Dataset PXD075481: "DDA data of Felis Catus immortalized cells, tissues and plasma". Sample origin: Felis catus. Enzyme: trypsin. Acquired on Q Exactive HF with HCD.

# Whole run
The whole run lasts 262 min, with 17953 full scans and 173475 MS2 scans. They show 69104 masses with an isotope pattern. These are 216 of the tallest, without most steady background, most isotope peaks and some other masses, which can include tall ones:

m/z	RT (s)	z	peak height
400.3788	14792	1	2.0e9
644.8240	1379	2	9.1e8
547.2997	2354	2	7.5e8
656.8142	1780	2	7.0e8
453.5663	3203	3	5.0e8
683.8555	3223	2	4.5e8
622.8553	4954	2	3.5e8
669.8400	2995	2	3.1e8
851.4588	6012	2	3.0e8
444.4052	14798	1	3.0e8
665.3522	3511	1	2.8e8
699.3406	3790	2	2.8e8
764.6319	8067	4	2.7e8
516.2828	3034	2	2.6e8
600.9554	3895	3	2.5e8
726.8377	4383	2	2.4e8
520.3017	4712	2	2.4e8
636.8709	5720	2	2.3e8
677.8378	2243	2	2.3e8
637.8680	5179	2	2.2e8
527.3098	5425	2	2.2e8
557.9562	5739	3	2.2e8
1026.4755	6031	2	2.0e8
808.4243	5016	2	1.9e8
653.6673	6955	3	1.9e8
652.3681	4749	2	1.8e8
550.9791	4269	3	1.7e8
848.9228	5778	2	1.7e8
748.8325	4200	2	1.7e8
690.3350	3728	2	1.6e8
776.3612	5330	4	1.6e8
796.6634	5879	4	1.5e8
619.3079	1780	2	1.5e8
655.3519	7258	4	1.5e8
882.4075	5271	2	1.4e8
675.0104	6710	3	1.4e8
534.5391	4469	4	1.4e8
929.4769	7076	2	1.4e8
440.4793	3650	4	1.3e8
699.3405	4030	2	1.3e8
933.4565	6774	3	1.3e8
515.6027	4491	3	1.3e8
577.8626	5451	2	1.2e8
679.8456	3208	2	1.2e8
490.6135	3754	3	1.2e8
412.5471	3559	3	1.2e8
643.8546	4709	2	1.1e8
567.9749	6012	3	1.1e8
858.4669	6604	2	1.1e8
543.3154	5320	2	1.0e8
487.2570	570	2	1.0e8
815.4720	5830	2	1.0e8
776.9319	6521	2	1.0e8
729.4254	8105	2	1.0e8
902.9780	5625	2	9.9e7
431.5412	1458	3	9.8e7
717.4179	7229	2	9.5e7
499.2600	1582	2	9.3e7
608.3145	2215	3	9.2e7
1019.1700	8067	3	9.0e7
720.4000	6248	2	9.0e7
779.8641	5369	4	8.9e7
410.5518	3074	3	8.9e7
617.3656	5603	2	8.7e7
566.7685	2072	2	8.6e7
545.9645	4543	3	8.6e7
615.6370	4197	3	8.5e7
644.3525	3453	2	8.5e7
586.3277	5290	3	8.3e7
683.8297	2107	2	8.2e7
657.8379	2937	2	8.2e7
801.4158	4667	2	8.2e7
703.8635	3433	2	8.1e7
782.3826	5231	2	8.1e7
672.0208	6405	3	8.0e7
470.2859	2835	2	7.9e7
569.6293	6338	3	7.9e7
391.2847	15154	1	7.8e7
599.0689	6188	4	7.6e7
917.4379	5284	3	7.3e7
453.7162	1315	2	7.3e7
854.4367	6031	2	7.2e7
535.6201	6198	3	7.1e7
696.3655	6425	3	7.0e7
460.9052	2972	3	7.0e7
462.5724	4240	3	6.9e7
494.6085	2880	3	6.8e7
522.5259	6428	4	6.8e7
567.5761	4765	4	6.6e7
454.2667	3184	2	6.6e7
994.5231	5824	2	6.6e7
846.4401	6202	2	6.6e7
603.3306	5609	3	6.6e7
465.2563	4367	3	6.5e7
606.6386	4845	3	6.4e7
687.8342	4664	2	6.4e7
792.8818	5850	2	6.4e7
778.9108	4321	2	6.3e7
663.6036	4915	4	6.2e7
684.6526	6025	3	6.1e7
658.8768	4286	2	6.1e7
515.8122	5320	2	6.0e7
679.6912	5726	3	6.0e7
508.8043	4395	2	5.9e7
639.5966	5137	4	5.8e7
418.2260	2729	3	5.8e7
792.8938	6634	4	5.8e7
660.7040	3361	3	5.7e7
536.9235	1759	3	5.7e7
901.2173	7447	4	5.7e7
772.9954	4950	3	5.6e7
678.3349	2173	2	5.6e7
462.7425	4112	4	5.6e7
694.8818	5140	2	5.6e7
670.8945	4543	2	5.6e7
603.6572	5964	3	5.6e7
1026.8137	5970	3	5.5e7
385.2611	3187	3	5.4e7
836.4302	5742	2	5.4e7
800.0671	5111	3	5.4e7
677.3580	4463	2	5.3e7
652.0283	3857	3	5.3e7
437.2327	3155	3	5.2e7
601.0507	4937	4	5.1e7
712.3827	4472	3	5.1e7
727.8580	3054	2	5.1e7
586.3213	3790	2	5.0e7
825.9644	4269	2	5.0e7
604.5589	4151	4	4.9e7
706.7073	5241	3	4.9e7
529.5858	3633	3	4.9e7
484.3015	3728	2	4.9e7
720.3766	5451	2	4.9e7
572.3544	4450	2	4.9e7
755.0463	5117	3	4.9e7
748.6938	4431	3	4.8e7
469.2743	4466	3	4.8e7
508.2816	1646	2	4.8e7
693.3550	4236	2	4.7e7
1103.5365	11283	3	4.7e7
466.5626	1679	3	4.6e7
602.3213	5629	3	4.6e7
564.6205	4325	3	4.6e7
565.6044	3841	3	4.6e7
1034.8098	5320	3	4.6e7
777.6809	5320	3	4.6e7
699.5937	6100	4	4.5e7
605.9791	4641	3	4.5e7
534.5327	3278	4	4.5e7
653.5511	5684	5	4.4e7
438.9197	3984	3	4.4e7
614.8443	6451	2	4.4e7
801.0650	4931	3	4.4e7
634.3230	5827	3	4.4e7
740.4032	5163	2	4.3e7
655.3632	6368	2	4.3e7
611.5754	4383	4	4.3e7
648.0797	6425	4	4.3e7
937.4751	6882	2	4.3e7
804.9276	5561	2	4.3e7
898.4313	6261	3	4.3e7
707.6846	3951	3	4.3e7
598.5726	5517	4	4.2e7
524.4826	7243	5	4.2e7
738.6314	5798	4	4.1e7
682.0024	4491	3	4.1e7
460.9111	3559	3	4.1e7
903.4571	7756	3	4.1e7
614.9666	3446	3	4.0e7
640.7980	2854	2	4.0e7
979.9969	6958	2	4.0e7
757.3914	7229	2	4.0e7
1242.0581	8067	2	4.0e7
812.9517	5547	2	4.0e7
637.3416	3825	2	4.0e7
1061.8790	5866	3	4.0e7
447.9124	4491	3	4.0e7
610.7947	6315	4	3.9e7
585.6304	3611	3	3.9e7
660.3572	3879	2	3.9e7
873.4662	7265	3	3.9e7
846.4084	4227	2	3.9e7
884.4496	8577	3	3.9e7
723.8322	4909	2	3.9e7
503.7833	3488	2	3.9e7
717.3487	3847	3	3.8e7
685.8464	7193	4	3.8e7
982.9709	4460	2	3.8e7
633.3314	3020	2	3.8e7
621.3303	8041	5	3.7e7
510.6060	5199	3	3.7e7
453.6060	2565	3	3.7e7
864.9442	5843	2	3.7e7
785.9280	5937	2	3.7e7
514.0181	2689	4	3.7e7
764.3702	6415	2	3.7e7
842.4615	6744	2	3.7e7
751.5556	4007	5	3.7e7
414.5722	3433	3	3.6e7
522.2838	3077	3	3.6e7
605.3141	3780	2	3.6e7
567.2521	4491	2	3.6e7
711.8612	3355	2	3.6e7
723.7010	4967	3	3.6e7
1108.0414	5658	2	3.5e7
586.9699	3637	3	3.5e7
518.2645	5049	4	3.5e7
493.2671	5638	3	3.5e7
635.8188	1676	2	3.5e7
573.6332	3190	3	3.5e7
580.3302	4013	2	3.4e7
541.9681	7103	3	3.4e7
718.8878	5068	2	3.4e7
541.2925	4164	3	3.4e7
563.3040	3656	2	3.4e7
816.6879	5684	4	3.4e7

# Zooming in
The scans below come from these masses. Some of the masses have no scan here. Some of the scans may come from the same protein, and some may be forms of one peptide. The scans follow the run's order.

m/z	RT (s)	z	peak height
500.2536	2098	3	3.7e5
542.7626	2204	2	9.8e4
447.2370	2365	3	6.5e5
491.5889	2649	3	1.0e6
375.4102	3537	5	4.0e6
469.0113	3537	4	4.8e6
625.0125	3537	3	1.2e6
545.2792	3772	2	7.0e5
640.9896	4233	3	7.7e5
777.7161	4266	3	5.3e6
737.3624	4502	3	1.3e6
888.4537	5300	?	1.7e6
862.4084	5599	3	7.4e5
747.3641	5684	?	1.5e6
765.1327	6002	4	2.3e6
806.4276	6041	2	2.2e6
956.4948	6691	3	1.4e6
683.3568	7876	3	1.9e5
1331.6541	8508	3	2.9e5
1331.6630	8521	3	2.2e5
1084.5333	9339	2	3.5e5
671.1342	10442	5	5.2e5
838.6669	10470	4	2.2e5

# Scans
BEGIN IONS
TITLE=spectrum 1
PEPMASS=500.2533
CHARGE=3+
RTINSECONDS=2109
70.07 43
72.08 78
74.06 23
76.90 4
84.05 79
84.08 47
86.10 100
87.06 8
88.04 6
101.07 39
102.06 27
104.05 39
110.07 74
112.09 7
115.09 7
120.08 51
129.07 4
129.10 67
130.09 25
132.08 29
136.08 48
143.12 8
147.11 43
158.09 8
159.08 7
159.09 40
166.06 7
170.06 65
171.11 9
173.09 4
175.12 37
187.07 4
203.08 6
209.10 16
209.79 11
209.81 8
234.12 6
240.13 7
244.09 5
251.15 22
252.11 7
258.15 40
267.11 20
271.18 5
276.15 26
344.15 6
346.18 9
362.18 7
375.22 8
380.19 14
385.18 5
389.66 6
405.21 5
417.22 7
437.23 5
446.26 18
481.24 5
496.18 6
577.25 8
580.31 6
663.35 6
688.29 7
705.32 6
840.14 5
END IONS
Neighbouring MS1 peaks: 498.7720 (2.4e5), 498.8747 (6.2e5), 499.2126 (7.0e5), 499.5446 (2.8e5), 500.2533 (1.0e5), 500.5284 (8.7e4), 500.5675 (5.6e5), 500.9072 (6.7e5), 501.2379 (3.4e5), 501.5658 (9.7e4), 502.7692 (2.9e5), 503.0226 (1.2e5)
Peptide: HEITVTLQC(cam)AGNR
Chance of being right: 0.99
Source protein: sulfite oxidase (SUOX, A0ABI7ZJ66)
Fragment ions: [(72.08, "immonium V"), (74.06, "immonium T"), (84.05, "immonium E-H2O"), (86.10, "immonium L/I"), (87.06, "immonium N"), (101.07, "immonium Q"), (102.06, "immonium E"), (110.07, "immonium H"), (112.09, "immonium R-NH3"), (158.09, "y1-NH3"), (175.12, "y1"), (267.11, "b2"), (346.18, "y3"), (362.18, "b3-H2O"), (380.19, "b3"), (417.22, "y4"), (481.24, "b4"), (577.25, "y5"), (580.31, "b5"), (663.35, "b6-H2O"), (705.32, "y6")]

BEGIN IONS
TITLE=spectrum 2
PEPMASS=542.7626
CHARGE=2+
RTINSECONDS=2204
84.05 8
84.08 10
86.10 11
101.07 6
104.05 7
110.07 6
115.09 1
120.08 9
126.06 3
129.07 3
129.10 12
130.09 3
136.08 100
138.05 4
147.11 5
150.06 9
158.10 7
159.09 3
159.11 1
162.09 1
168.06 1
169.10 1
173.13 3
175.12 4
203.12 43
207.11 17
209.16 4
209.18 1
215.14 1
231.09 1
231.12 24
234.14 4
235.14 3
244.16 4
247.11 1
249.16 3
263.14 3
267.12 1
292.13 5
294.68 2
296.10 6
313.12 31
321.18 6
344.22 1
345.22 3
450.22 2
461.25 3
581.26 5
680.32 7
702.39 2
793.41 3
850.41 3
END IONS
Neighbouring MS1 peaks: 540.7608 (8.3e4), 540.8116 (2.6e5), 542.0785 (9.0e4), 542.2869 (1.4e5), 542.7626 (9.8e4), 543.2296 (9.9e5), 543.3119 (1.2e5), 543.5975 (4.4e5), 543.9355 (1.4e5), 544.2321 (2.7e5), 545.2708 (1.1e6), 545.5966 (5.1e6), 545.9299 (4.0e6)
Peptide: GAYLVMESSK
Chance of being right: 0.90
Source protein: Serine aminopeptidase S33 domain-containing protein (MGLL, A0ABI7WSU9)
Fragment ions: [(84.05, "immonium E-H2O"), (84.08, "immonium K-NH3"), (86.10, "immonium L/I"), (101.07, "a2"), (104.05, "immonium M"), (129.07, "b2"), (129.10, "y1-H2O"), (130.09, "y1-NH3"), (136.08, "immonium Y"), (147.11, "y1"), (203.12, "VM-CO internal"), (231.12, "VM internal"), (234.14, "y2"), (292.13, "b3"), (321.18, "y3"), (450.22, "y4"), (581.26, "y5"), (680.32, "y6"), (793.41, "y7")]

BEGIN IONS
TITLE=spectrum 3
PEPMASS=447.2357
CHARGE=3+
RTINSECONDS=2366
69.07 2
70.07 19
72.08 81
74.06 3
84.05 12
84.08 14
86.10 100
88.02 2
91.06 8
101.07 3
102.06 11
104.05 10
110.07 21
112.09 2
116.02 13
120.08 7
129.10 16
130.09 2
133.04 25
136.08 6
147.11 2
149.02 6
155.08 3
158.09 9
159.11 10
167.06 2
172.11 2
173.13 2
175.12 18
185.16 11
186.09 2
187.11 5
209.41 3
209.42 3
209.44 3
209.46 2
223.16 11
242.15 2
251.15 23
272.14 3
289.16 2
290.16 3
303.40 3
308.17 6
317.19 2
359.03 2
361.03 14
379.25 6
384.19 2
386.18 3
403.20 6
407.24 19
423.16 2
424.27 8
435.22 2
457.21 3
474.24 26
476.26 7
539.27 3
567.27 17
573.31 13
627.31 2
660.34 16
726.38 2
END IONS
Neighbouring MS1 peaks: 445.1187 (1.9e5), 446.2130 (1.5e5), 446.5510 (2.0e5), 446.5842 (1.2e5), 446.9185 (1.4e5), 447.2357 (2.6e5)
Peptide: HIGVC(cam)ISVANNR
Chance of being right: 0.65
Could also be: HLGVC(cam)ISVANNR, 0.30
Source protein: RRM domain-containing protein (HNRNPR, A0ABI8A0B9)
Fragment ions for the leading candidate: [(72.08, "immonium V"), (86.10, "immonium L/I"), (110.07, "immonium H"), (112.09, "immonium R-NH3"), (133.04, "immonium C(cam)"), (158.09, "y1-NH3"), (159.11, "SV-CO internal"), (175.12, "y1"), (186.09, "AN internal"), (187.11, "SV internal"), (223.16, "a2"), (251.15, "b2"), (272.14, "y2-NH3"), (289.16, "y2"), (290.16, "b3-H2O"), (308.17, "b3"), (379.25, "a4"), (384.19, "b7^2+"), (386.18, "y3-NH3"), (403.20, "y3"), (407.24, "b4"), (457.21, "y4-NH3"), (474.24, "y4"), (567.27, "b5"), (573.31, "y5"), (660.34, "y6")]

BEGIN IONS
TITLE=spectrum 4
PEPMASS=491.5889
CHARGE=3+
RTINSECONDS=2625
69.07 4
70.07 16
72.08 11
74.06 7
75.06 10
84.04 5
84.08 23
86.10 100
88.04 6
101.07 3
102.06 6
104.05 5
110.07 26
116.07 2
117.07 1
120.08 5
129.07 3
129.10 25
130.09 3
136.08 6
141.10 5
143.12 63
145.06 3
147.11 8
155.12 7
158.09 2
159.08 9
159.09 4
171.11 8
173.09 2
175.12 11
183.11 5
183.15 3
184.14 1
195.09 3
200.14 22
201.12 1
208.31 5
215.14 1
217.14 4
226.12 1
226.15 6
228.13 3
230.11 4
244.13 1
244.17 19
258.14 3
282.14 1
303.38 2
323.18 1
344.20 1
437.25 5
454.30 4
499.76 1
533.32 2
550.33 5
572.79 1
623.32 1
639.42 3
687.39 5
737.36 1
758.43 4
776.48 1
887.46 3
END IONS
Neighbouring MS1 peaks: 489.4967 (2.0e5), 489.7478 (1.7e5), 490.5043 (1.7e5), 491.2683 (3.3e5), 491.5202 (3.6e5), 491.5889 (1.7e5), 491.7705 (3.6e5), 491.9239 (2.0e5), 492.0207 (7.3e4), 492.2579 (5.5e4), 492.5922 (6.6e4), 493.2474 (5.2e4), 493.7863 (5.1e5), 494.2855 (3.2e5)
Peptide: NITGAEEAHIYVR
Chance of being right: 0.99
Source protein: Opalin (OPALIN, A0ABI7WWG1)
Fragment ions: [(72.08, "immonium V"), (74.06, "immonium T"), (84.04, "immonium E-H2O"), (86.10, "immonium L/I"), (101.07, "GA-CO internal"), (102.06, "immonium E"), (110.07, "immonium H"), (129.07, "GA internal"), (136.08, "immonium Y"), (158.09, "y1-NH3"), (159.08, "TG internal"), (175.12, "y1"), (200.14, "a2"), (215.14, "IT internal"), (228.13, "b2"), (230.11, "TGA internal"), (344.20, "y5^2+"), (437.25, "y3"), (499.76, "y8-H2O^2+"), (550.33, "y4"), (572.79, "y10^2+"), (623.32, "y11^2+"), (687.39, "y5"), (758.43, "y6"), (887.46, "y7")]

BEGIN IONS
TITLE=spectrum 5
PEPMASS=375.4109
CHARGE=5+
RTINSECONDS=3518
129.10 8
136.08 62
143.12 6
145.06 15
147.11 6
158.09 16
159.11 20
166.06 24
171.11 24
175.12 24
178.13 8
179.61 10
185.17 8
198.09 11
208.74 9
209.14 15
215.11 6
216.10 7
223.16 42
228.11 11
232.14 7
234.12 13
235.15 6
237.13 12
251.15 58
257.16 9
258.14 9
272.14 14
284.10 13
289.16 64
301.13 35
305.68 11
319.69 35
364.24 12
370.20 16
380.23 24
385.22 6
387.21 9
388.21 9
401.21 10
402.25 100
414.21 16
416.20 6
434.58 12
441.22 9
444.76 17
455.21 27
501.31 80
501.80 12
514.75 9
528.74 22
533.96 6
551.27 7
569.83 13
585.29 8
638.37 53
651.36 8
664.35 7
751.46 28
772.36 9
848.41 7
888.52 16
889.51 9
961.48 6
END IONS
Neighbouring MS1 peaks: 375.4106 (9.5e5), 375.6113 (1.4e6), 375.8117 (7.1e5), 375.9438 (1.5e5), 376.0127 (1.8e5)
Peptide: LGSQSVYHLHIHVLGGR
Chance of being right: 0.99
Source protein: HIT domain-containing protein (SPAG8, A0ABI7X428)
Fragment ions: [(136.08, "immonium Y"), (143.12, "a2"), (145.06, "GS internal"), (158.09, "y1-NH3"), (171.11, "b2"), (175.12, "y1"), (198.09, "SQ-H2O internal"), (209.14, "HV-CO internal"), (215.11, "y2-NH3"), (216.10, "SQ internal"), (223.16, "HL-CO internal"), (232.14, "y2"), (237.13, "HV internal"), (251.15, "HL internal"), (258.14, "b3"), (272.14, "y3-NH3"), (289.16, "y3"), (301.13, "YH internal"), (319.69, "y6^2+"), (364.24, "LHI internal"), (380.23, "y10^3+"), (385.22, "y4-NH3"), (388.21, "HLH internal"), (402.25, "y4"), (414.21, "YHL internal"), (434.58, "y11^3+"), (444.76, "y8^2+"), (501.31, "y5"), (551.27, "YHLH internal"), (569.83, "y10^2+"), (638.37, "y6"), (651.36, "y11^2+"), (751.46, "y7"), (888.52, "y8")]

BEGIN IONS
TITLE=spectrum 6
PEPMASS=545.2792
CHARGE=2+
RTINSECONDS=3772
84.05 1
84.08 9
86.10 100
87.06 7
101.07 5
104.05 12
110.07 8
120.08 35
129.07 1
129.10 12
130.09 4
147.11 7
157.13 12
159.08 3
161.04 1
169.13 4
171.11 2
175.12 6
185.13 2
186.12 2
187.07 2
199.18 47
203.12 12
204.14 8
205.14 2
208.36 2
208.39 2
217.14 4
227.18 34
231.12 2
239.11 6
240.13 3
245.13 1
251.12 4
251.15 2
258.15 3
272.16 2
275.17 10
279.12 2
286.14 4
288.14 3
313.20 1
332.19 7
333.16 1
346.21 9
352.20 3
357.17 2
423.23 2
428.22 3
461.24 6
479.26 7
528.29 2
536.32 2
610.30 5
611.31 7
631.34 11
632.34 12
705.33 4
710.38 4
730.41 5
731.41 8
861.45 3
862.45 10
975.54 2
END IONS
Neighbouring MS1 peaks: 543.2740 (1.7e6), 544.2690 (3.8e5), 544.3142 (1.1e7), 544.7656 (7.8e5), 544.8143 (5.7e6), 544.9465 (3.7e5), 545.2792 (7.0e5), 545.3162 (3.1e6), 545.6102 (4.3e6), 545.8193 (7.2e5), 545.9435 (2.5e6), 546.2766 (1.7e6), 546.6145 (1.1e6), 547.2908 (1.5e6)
Peptide: SPTVPEFQGK
Chance of being right: 0.75
Source protein: Bromo domain-containing protein (KIAA2026, A0ABI7X5T2), if the peptide is right
Fragment ions: [(84.05, "immonium E-H2O"), (84.08, "immonium K-NH3"), (101.07, "immonium Q"), (120.08, "immonium F"), (129.10, "y1-H2O"), (130.09, "y1-NH3"), (147.11, "y1"), (186.12, "y2-H2O"), (204.14, "y2"), (205.14, "y2 isotope"), (258.15, "a3"), (286.14, "b3"), (332.19, "y3"), (479.26, "y4"), (611.31, "b6")]

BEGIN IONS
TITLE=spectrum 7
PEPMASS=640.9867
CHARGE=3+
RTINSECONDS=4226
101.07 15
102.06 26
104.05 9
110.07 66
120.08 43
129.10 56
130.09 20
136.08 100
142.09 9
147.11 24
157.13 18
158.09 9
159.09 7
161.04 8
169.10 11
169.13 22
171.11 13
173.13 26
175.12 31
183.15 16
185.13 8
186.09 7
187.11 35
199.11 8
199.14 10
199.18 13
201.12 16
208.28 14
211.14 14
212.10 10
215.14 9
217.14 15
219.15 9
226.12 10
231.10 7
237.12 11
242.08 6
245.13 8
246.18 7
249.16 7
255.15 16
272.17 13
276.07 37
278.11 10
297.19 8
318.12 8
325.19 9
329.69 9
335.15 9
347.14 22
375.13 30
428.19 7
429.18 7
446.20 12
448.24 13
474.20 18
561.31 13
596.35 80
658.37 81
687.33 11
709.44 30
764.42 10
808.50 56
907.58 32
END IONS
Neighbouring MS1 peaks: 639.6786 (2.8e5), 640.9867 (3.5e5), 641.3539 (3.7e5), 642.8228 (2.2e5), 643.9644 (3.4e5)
Peptide: NKTEVDIYNADPLIC(cam)R
Chance of being right: 0.90
Source protein: Serine aminopeptidase S33 domain-containing protein (MGLL, A0ABI7WSU9)
Fragment ions: [(102.06, "immonium E"), (136.08, "immonium Y"), (158.09, "y1-NH3"), (175.12, "y1"), (226.12, "b2-NH3"), (237.12, "b4^2+"), (318.12, "y2-NH3"), (329.69, "y5^2+"), (335.15, "y2"), (448.24, "y3"), (561.31, "y4"), (658.37, "y5"), (687.33, "b6")]

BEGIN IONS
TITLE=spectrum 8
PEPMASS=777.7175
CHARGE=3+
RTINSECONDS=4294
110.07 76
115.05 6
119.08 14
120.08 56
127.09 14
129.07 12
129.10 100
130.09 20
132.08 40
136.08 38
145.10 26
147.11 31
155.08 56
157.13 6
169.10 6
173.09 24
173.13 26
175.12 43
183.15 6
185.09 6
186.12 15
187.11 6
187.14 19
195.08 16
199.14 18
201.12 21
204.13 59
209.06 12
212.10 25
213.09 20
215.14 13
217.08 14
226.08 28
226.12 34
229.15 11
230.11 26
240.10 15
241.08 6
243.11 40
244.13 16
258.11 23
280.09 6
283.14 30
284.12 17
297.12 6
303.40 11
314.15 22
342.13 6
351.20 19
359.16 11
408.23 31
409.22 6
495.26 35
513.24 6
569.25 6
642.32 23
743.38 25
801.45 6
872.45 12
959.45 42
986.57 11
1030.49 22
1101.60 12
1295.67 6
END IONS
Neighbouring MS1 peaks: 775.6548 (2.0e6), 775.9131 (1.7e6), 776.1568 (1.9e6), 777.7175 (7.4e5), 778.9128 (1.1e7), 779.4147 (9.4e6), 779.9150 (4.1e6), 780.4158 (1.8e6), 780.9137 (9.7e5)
Peptide: ATQETIDKTANQASETFSGFGK
Chance of being right: 0.90
Source protein: Adipogenesis regulatory factor (ADIRF, A0ABI7WPW1)
Fragment ions: [(120.08, "immonium F"), (129.10, "y1-H2O"), (130.09, "y1-NH3"), (145.10, "a2"), (147.11, "y1"), (155.08, "b2-H2O"), (173.09, "b2"), (186.12, "y2-H2O"), (187.11, "y2-NH3"), (204.13, "y2"), (283.14, "b3-H2O"), (284.12, "b3-NH3"), (314.15, "ANQ internal"), (351.20, "y3"), (359.16, "TQE internal"), (408.23, "y4"), (495.26, "y5"), (513.24, "b5-H2O"), (642.32, "y6"), (743.38, "y7"), (959.45, "y9"), (1030.49, "y10")]

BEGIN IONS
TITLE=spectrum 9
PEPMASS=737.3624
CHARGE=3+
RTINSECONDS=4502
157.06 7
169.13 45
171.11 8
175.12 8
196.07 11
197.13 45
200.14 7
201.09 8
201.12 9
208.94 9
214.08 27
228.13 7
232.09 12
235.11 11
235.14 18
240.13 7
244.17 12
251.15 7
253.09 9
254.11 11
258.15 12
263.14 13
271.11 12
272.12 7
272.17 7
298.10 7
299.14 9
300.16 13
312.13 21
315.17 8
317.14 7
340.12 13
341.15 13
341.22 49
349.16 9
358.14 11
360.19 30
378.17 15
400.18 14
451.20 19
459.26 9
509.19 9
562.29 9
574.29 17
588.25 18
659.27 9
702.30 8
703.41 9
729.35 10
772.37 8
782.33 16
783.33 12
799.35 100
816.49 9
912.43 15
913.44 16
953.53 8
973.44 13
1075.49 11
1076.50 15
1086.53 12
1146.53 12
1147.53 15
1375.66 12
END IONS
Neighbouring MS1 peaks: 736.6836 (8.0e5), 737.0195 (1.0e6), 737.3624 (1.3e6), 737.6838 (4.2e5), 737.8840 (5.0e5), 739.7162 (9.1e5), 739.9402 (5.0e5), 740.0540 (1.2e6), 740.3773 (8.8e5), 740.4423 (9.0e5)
Peptide: GSSGSPVYVDLAYIPNHC(cam)SGK isolated at M+2
Chance of being right: 0.90
Source protein: Microtubule associated protein 1A (MAP1A, A0ABI7Z5R3)
Fragment ions: [(214.08, "b3-H2O"), (232.09, "b3"), (271.11, "b4-H2O"), (300.16, "DLA internal"), (349.16, "PNH internal"), (358.14, "b5-H2O"), (360.19, "PVY internal"), (378.17, "YVD internal"), (400.18, "y7^2+"), (451.20, "y4"), (509.19, "PNHC(cam) internal"), (574.29, "PVYVD internal"), (588.25, "y5"), (702.30, "y6"), (782.33, "y7-NH3"), (799.35, "y7"), (912.43, "y8"), (913.44, "y8 isotope"), (1075.49, "y9"), (1076.50, "y9 isotope"), (1146.53, "y10"), (1147.53, "y10 isotope")]

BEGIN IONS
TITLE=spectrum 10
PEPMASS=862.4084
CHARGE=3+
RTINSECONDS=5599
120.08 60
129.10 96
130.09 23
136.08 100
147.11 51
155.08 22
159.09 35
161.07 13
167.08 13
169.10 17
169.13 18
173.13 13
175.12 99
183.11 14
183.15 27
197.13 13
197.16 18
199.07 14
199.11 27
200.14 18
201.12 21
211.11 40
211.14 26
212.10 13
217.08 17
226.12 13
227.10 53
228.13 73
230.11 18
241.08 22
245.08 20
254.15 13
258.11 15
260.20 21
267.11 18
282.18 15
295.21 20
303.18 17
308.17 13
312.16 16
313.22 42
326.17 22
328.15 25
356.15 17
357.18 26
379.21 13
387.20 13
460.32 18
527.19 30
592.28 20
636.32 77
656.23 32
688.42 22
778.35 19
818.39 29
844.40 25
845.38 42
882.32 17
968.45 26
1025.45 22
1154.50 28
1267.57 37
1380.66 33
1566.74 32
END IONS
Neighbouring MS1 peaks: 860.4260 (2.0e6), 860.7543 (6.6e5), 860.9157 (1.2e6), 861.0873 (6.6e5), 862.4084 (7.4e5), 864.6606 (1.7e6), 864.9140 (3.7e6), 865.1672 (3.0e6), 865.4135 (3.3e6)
Peptide: VQEAPIDEHWIIEC(cam)NDSVFQR
Chance of being right: 0.90
Source protein: Guanidinoacetate N-methyltransferase (GAMT, A0ABI8A0P6)
Fragment ions: [(120.08, "immonium F"), (159.09, "immonium W"), (175.12, "y1"), (200.14, "a2"), (211.11, "b2-NH3"), (228.13, "b2"), (282.18, "API internal"), (303.18, "y2"), (357.18, "b3"), (592.28, "PIDEH internal"), (778.35, "PIDEHW internal"), (1025.45, "y8"), (1154.50, "y9"), (1267.57, "y10"), (1380.66, "y11"), (1566.74, "y12")]

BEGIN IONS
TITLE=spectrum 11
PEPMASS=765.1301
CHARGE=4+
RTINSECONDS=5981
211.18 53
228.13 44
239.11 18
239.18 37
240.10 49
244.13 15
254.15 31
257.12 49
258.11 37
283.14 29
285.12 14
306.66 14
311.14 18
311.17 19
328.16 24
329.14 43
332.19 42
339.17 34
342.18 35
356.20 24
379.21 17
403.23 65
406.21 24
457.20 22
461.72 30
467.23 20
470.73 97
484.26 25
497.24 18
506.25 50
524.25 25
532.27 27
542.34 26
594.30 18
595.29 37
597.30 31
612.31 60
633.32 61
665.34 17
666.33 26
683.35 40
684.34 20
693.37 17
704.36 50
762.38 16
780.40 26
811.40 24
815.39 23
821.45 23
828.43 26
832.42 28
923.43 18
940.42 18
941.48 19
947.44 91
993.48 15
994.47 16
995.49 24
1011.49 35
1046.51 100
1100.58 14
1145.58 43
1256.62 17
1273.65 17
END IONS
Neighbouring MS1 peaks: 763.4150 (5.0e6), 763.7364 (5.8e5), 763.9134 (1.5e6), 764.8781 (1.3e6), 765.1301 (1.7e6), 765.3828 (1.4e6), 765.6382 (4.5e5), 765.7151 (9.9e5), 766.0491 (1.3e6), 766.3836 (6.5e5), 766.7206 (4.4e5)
Peptide: QQVQGAAQEAVTAAGSSAQQVVDQATEAGQK isolated at M+1
Chance of being right: 0.98
Source protein: Adipogenesis regulatory factor (ADIRF, A0ABI7WPW1)
Fragment ions: [(228.13, "QV internal"), (239.11, "b2-H2O"), (240.10, "b2-NH3"), (244.13, "TAA internal"), (257.12, "b2"), (258.11, "QE internal"), (328.16, "AQQ internal"), (329.14, "AQE internal"), (332.19, "y3"), (339.17, "b3-NH3"), (356.20, "b3"), (403.23, "y4"), (524.25, "b5-NH3"), (532.27, "y5"), (594.30, "b6-H2O"), (595.29, "b6-NH3"), (612.31, "b6"), (633.32, "y6"), (665.34, "b7-H2O"), (666.33, "b7-NH3"), (683.35, "b7"), (704.36, "y7"), (811.40, "b8"), (815.39, "y8-NH3"), (832.42, "y8"), (923.43, "b9-NH3"), (947.44, "y9"), (993.48, "b10-H2O"), (994.47, "b10-NH3"), (1011.49, "b10"), (1046.51, "y10"), (1145.58, "y11"), (1256.62, "y12-NH3"), (1273.65, "y12")]

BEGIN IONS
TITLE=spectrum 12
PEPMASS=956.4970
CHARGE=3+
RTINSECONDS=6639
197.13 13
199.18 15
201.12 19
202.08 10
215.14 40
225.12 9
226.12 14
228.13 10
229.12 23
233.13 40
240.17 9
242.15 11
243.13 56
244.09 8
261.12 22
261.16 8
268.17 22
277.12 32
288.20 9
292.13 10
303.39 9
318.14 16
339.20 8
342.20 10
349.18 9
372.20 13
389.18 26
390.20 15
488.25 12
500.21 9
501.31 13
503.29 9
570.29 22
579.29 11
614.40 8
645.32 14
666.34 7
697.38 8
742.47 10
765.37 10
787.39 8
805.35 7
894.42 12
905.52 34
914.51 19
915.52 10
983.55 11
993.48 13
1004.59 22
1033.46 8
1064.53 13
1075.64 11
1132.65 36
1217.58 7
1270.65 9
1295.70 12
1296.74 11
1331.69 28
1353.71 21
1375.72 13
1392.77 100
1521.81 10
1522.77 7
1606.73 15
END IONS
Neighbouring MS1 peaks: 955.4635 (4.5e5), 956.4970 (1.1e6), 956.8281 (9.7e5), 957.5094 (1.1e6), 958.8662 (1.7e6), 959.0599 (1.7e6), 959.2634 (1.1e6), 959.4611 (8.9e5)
Peptide: (pyro)-QVASHVGLHSASIPGILALDLC(cam)PADTNK
Chance of being right: 0.90
Source protein: Pre-mRNA-processing factor 19 (PRPF19, A0ABI8AMM7)
Fragment ions: [(261.16, "y2"), (570.29, "b12-H2O^2+"), (579.29, "b12^2+"), (645.32, "y6"), (805.35, "y7"), (1033.46, "y9"), (1217.58, "y11"), (1270.65, "b13")]
Apparently also in the isolation window: ELFEPYGAVYQINVLR (2+), giving b2 243.13, y2 288.20, b3 390.20, y4 501.31, y5 614.40, y7 905.52, y8 1004.59, y10 1132.65, y12 1392.77, y13 1521.81

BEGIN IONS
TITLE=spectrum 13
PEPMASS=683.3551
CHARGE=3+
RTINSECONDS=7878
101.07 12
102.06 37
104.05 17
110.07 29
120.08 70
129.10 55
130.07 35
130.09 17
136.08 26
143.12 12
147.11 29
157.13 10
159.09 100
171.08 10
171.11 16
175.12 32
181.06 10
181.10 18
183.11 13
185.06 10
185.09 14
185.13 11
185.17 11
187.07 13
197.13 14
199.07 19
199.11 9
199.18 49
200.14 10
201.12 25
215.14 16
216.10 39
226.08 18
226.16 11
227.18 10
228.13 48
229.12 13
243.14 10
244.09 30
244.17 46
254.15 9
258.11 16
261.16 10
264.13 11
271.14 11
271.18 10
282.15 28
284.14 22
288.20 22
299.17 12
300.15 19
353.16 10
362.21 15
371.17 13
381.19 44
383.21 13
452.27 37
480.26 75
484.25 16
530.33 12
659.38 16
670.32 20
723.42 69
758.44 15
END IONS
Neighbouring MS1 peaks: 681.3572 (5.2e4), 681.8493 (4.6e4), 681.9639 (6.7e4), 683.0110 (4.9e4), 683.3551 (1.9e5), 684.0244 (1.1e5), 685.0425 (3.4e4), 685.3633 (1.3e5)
Peptide: NEPTTPSWLADIPPWVPK
Chance of being right: 0.60
Source protein: Microtubule associated protein 1A (MAP1A, A0ABI7Z5R3), if the peptide is right
Fragment ions: [(102.06, "immonium E"), (129.10, "y1-H2O"), (130.09, "y1-NH3"), (147.11, "y1"), (159.09, "immonium W"), (216.10, "a2"), (226.08, "b2-H2O"), (226.16, "y2-H2O"), (244.09, "b2"), (244.17, "y2"), (282.15, "PTT-H2O internal"), (300.15, "PTT internal"), (353.16, "PSW-H2O internal"), (362.21, "y6^2+"), (371.17, "PSW internal"), (381.19, "PPW internal"), (383.21, "PWV internal"), (480.26, "PPWV internal"), (670.32, "PTTPSW internal"), (723.42, "y6")]

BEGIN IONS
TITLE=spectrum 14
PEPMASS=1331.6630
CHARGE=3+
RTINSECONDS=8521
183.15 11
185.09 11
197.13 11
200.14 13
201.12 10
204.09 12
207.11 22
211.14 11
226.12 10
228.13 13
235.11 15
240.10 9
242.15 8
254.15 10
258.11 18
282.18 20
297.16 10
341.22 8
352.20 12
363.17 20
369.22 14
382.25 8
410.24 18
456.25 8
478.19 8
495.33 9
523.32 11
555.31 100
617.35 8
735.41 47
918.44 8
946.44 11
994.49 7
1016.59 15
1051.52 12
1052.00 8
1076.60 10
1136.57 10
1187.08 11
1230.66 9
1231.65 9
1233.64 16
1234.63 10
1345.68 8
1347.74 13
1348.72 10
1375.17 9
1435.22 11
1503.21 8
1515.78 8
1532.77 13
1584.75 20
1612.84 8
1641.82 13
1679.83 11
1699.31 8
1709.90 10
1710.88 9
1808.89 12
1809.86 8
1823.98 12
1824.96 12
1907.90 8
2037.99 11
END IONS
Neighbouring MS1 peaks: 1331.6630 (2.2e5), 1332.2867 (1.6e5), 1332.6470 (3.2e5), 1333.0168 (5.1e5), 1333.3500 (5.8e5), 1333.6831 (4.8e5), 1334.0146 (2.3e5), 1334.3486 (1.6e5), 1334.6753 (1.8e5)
Peptide: SFQYADIYEQMMLTGLGPAC(cam)PTREPPLGAAGDWPPR
Chance of being right: 0.90
Source protein: Microtubule associated protein 1A (MAP1A, A0ABI7Z5R3)
Fragment ions: [(207.11, "a2"), (226.12, "GPA internal"), (228.13, "GLG internal"), (235.11, "b2"), (242.15, "LGA internal"), (352.20, "y3-NH3"), (363.17, "b3"), (369.22, "y3"), (478.19, "QYAD internal"), (555.31, "y4"), (1051.52, "y20^2+"), (1136.57, "y11"), (1187.08, "y23^2+"), (1233.64, "y12"), (1234.63, "y24-H2O^2+"), (1345.68, "y13-NH3"), (1503.21, "y28^2+"), (1584.75, "y29^2+")]

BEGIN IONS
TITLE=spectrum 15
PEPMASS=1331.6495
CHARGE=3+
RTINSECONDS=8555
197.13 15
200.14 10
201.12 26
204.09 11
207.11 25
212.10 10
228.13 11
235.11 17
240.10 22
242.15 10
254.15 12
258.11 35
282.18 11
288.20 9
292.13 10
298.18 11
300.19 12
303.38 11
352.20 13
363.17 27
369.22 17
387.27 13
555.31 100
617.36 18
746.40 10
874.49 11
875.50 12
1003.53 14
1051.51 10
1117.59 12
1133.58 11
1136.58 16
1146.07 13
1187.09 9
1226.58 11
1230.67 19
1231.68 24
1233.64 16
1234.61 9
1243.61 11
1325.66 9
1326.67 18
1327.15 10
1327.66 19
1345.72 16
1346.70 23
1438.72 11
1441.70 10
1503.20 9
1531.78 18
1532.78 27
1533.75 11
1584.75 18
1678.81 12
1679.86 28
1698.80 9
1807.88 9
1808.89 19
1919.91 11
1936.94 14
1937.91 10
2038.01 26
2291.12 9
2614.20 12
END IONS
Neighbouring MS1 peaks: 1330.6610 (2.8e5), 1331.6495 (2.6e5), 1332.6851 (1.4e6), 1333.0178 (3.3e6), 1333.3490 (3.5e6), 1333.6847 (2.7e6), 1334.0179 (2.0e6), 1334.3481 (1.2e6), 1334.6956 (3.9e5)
Same precursor as scan 14. Recurring here: that scan's y3, y4, y11, y12, y20^2+, y23^2+, y28^2+ and y29^2+.
Peptide: SFQYADIYEQMMLTGLGPAC(cam)PTREPPLGAAGDWPPR
Chance of being right: 0.90
Source protein: Microtubule associated protein 1A (MAP1A, A0ABI7Z5R3)
Fragment ions: [(207.11, "a2"), (228.13, "GLG internal"), (235.11, "b2"), (242.15, "LGA internal"), (352.20, "y3-NH3"), (363.17, "b3"), (369.22, "y3"), (555.31, "y4"), (1051.51, "y20^2+"), (1136.58, "y11"), (1187.09, "y23^2+"), (1233.64, "y12"), (1234.61, "y24-H2O^2+"), (1438.72, "y27^2+"), (1503.20, "y28^2+"), (1584.75, "y29^2+"), (1698.80, "y31^2+"), (2614.20, "b23-NH3")]

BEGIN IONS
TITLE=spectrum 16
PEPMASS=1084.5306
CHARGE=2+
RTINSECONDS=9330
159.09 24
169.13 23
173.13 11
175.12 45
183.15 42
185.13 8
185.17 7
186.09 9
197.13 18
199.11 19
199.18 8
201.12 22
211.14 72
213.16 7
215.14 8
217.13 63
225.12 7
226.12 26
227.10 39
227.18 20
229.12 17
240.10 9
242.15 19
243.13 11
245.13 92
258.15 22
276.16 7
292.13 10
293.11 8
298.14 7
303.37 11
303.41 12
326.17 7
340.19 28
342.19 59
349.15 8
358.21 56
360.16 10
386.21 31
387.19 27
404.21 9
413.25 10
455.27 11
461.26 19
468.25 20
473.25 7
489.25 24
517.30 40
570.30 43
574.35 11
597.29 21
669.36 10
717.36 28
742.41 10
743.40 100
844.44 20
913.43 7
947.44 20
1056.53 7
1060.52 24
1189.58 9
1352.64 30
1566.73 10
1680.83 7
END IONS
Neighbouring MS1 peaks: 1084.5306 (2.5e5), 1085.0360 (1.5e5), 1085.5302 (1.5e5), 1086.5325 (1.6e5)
Peptide: FPLMLDVYELCTPELQEK
Chance of being right: 0.99
Source protein: Ubiquitin carboxyl-terminal hydrolase (USP14, A0ABI7WMJ3)
Fragment ions: [(183.15, "PL-CO internal"), (199.11, "TP internal"), (201.12, "LD-CO internal"), (211.14, "PL internal"), (215.14, "EL-CO internal"), (217.13, "a2"), (225.12, "EL-H2O internal"), (227.10, "PE internal"), (229.12, "LD internal"), (242.15, "LQ internal"), (243.13, "EL internal"), (245.13, "b2"), (258.15, "y2-H2O"), (276.16, "y2"), (293.11, "YE internal"), (342.19, "PLM internal"), (358.21, "b3"), (360.16, "MLD internal"), (386.21, "y3-H2O"), (387.19, "y3-NH3"), (404.21, "y3"), (455.27, "PLML internal"), (461.26, "a4"), (468.25, "PELQ internal"), (473.25, "LMLD internal"), (489.25, "b4"), (517.30, "y4"), (570.30, "PLMLD internal"), (597.29, "PELQE internal"), (717.36, "b6"), (743.40, "y6"), (844.44, "y7"), (947.44, "y8"), (1060.52, "y9"), (1189.58, "y10"), (1352.64, "y11"), (1566.73, "y13")]

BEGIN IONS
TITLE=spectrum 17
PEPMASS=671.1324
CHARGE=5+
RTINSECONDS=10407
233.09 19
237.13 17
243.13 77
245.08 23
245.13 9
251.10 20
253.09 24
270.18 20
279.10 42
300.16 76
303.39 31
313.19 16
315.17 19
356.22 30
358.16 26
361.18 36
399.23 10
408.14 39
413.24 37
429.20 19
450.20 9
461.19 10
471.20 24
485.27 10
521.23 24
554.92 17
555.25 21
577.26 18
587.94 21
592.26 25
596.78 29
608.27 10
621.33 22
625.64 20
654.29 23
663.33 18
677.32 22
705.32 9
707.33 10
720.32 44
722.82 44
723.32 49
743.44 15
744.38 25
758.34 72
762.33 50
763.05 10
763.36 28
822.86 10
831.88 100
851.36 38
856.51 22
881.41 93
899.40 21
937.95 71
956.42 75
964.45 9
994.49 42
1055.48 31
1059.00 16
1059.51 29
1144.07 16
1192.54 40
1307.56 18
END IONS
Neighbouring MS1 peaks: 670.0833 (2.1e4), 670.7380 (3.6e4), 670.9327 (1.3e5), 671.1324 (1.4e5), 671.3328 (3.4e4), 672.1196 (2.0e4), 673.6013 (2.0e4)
Peptide: YDELAQMLVGLELLVFAHDHVGHGQSEGER isolated at M+2
Chance of being right: 0.99
Source protein: Serine aminopeptidase S33 domain-containing protein (MGLL, A0ABI7WSU9)
Fragment ions: [(237.13, "HV internal"), (243.13, "EL internal"), (245.08, "DE internal"), (245.13, "ML internal"), (251.10, "a2"), (253.09, "HD internal"), (270.18, "LVG internal"), (279.10, "b2"), (300.16, "GLE internal"), (313.19, "LAQ internal"), (356.22, "LEL internal"), (358.16, "DEL internal"), (361.18, "y3"), (399.23, "VGLE internal"), (408.14, "b3"), (413.24, "GLEL internal"), (429.20, "DELA internal"), (450.20, "y8^2+"), (461.19, "AHDH internal"), (471.20, "FAHD internal"), (521.23, "b4"), (554.92, "y15^3+"), (555.25, "y15^3+ isotope"), (577.26, "y5"), (587.94, "y16^3+"), (592.26, "b5"), (596.78, "y11^2+"), (625.64, "y17^3+"), (654.29, "y12^2+"), (663.33, "y18^3+"), (705.32, "y6"), (720.32, "b6"), (722.82, "y13^2+"), (758.34, "y14^2+"), (762.33, "y7"), (763.05, "y21^3+"), (822.86, "y15-H2O^2+"), (831.88, "y15^2+"), (851.36, "b7"), (881.41, "y16^2+"), (899.40, "y8"), (937.95, "y17^2+"), (956.42, "y9"), (964.45, "b8"), (994.49, "y18^2+"), (1055.48, "y10"), (1059.00, "y19^2+"), (1059.51, "y19^2+ isotope"), (1144.07, "y21^2+"), (1192.54, "y11"), (1307.56, "y12")]

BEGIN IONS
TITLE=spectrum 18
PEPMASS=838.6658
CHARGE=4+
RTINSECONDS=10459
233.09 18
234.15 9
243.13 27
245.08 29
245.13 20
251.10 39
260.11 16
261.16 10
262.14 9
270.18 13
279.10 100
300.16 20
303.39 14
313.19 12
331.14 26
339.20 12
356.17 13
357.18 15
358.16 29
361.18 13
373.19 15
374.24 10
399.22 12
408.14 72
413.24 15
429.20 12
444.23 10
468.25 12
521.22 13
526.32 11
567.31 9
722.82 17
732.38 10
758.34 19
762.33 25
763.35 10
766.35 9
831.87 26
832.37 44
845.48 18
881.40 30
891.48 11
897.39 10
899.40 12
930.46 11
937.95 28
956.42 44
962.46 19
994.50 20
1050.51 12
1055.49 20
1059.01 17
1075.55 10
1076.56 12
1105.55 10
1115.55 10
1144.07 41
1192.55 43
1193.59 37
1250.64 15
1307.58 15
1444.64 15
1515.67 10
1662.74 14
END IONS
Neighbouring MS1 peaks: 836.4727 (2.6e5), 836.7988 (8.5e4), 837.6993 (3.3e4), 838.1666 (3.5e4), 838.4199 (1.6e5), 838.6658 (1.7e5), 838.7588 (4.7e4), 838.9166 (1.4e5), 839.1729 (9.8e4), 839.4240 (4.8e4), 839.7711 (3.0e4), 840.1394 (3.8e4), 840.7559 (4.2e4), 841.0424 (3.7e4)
Peptide: YDELAQMLVGLELLVFAHDHVGHGQSEGER isolated at M+2
Chance of being right: 0.95
Could also be: YDELAQ(deam)MLVGLELLVFAHDHVGHGQSEGER isolated at M+1, 0.05
Source protein: Serine aminopeptidase S33 domain-containing protein (MGLL, A0ABI7WSU9)
Fragment ions for the leading candidate: [(243.13, "EL internal"), (245.08, "DE internal"), (245.13, "ML internal"), (251.10, "a2"), (260.11, "QM internal"), (270.18, "LVG internal"), (279.10, "b2"), (300.16, "GLE internal"), (313.19, "LAQ internal"), (331.14, "AQM internal"), (358.16, "DEL internal"), (361.18, "y3"), (399.22, "VGLE internal"), (408.14, "b3"), (413.24, "GLEL internal"), (429.20, "DELA internal"), (444.23, "LAQM internal"), (521.22, "b4"), (722.82, "y13^2+"), (758.34, "y14^2+"), (762.33, "y7"), (831.87, "y15^2+"), (832.37, "y15^2+ isotope"), (881.40, "y16^2+"), (899.40, "y8"), (937.95, "y17^2+"), (956.42, "y9"), (994.50, "y18^2+"), (1050.51, "y19-NH3^2+"), (1055.49, "y10"), (1059.01, "y19^2+"), (1115.55, "y20^2+"), (1144.07, "y21^2+"), (1192.55, "y11"), (1193.59, "y22^2+"), (1307.58, "y12"), (1444.64, "y13"), (1515.67, "y14"), (1662.74, "y15")]

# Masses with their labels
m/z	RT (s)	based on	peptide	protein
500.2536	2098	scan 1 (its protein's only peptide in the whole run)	HEITVTLQC(cam)AGNR	SUOX (rests on one peptide)
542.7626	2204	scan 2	GAYLVMESSK	MGLL
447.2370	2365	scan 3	HIGVC(cam)ISVANNR (I or L uncertain)	HNRNPR
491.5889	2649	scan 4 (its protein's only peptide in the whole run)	NITGAEEAHIYVR	OPALIN (rests on one peptide)
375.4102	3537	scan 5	LGSQSVYHLHIHVLGGR	SPAG8
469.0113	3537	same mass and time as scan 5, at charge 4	LGSQSVYHLHIHVLGGR	SPAG8
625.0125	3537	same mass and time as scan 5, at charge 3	LGSQSVYHLHIHVLGGR	SPAG8
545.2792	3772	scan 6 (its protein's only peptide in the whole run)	SPTVPEFQGK (uncertain)	Bromo domain-containing protein (A0ABI7X5T2), if the peptide is right (rests on one peptide)
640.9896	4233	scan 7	NKTEVDIYNADPLIC(cam)R	MGLL
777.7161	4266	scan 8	ATQETIDKTANQASETFSGFGK	ADIRF
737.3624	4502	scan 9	GSSGSPVYVDLAYIPNHC(cam)SGK isolated at M+2	MAP1A
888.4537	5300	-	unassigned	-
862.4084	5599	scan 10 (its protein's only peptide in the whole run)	VQEAPIDEHWIIEC(cam)NDSVFQR	GAMT (rests on one peptide)
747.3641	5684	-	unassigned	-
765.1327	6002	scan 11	QQVQGAAQEAVTAAGSSAQQVVDQATEAGQK isolated at M+1	ADIRF
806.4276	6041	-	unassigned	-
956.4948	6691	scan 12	(pyro)-QVASHVGLHSASIPGILALDLC(cam)PADTNK	PRPF19
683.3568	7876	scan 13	NEPTTPSWLADIPPWVPK (uncertain)	MAP1A, if the peptide is right
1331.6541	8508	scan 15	SFQYADIYEQMMLTGLGPAC(cam)PTREPPLGAAGDWPPR	MAP1A
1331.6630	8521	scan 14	SFQYADIYEQMMLTGLGPAC(cam)PTREPPLGAAGDWPPR	MAP1A
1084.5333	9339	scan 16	FPLMLDVYELCTPELQEK	USP14
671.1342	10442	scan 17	YDELAQMLVGLELLVFAHDHVGHGQSEGER isolated at M+2	MGLL
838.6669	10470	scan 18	YDELAQMLVGLELLVFAHDHVGHGQSEGER isolated at M+2	MGLL

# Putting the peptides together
- Scans 2, 7, 17 and 18: 3 peptides of Serine aminopeptidase S33 domain-containing protein (MGLL, A0ABI7WSU9). These scans cover residues 101-130, 253-268 and 312-321 of its 368 residues.
- Scans 8 and 11: 2 peptides of Adipogenesis regulatory factor (ADIRF, A0ABI7WPW1). These scans cover residues 11-41 and 49-70 of its 76 residues.
- Scans 9, 14 and 15: 2 peptides of Microtubule associated protein 1A (MAP1A, A0ABI7Z5R3). These scans cover residues 2192-2227 and 2916-2936 of its 3034 residues. Scan 13 may belong here too.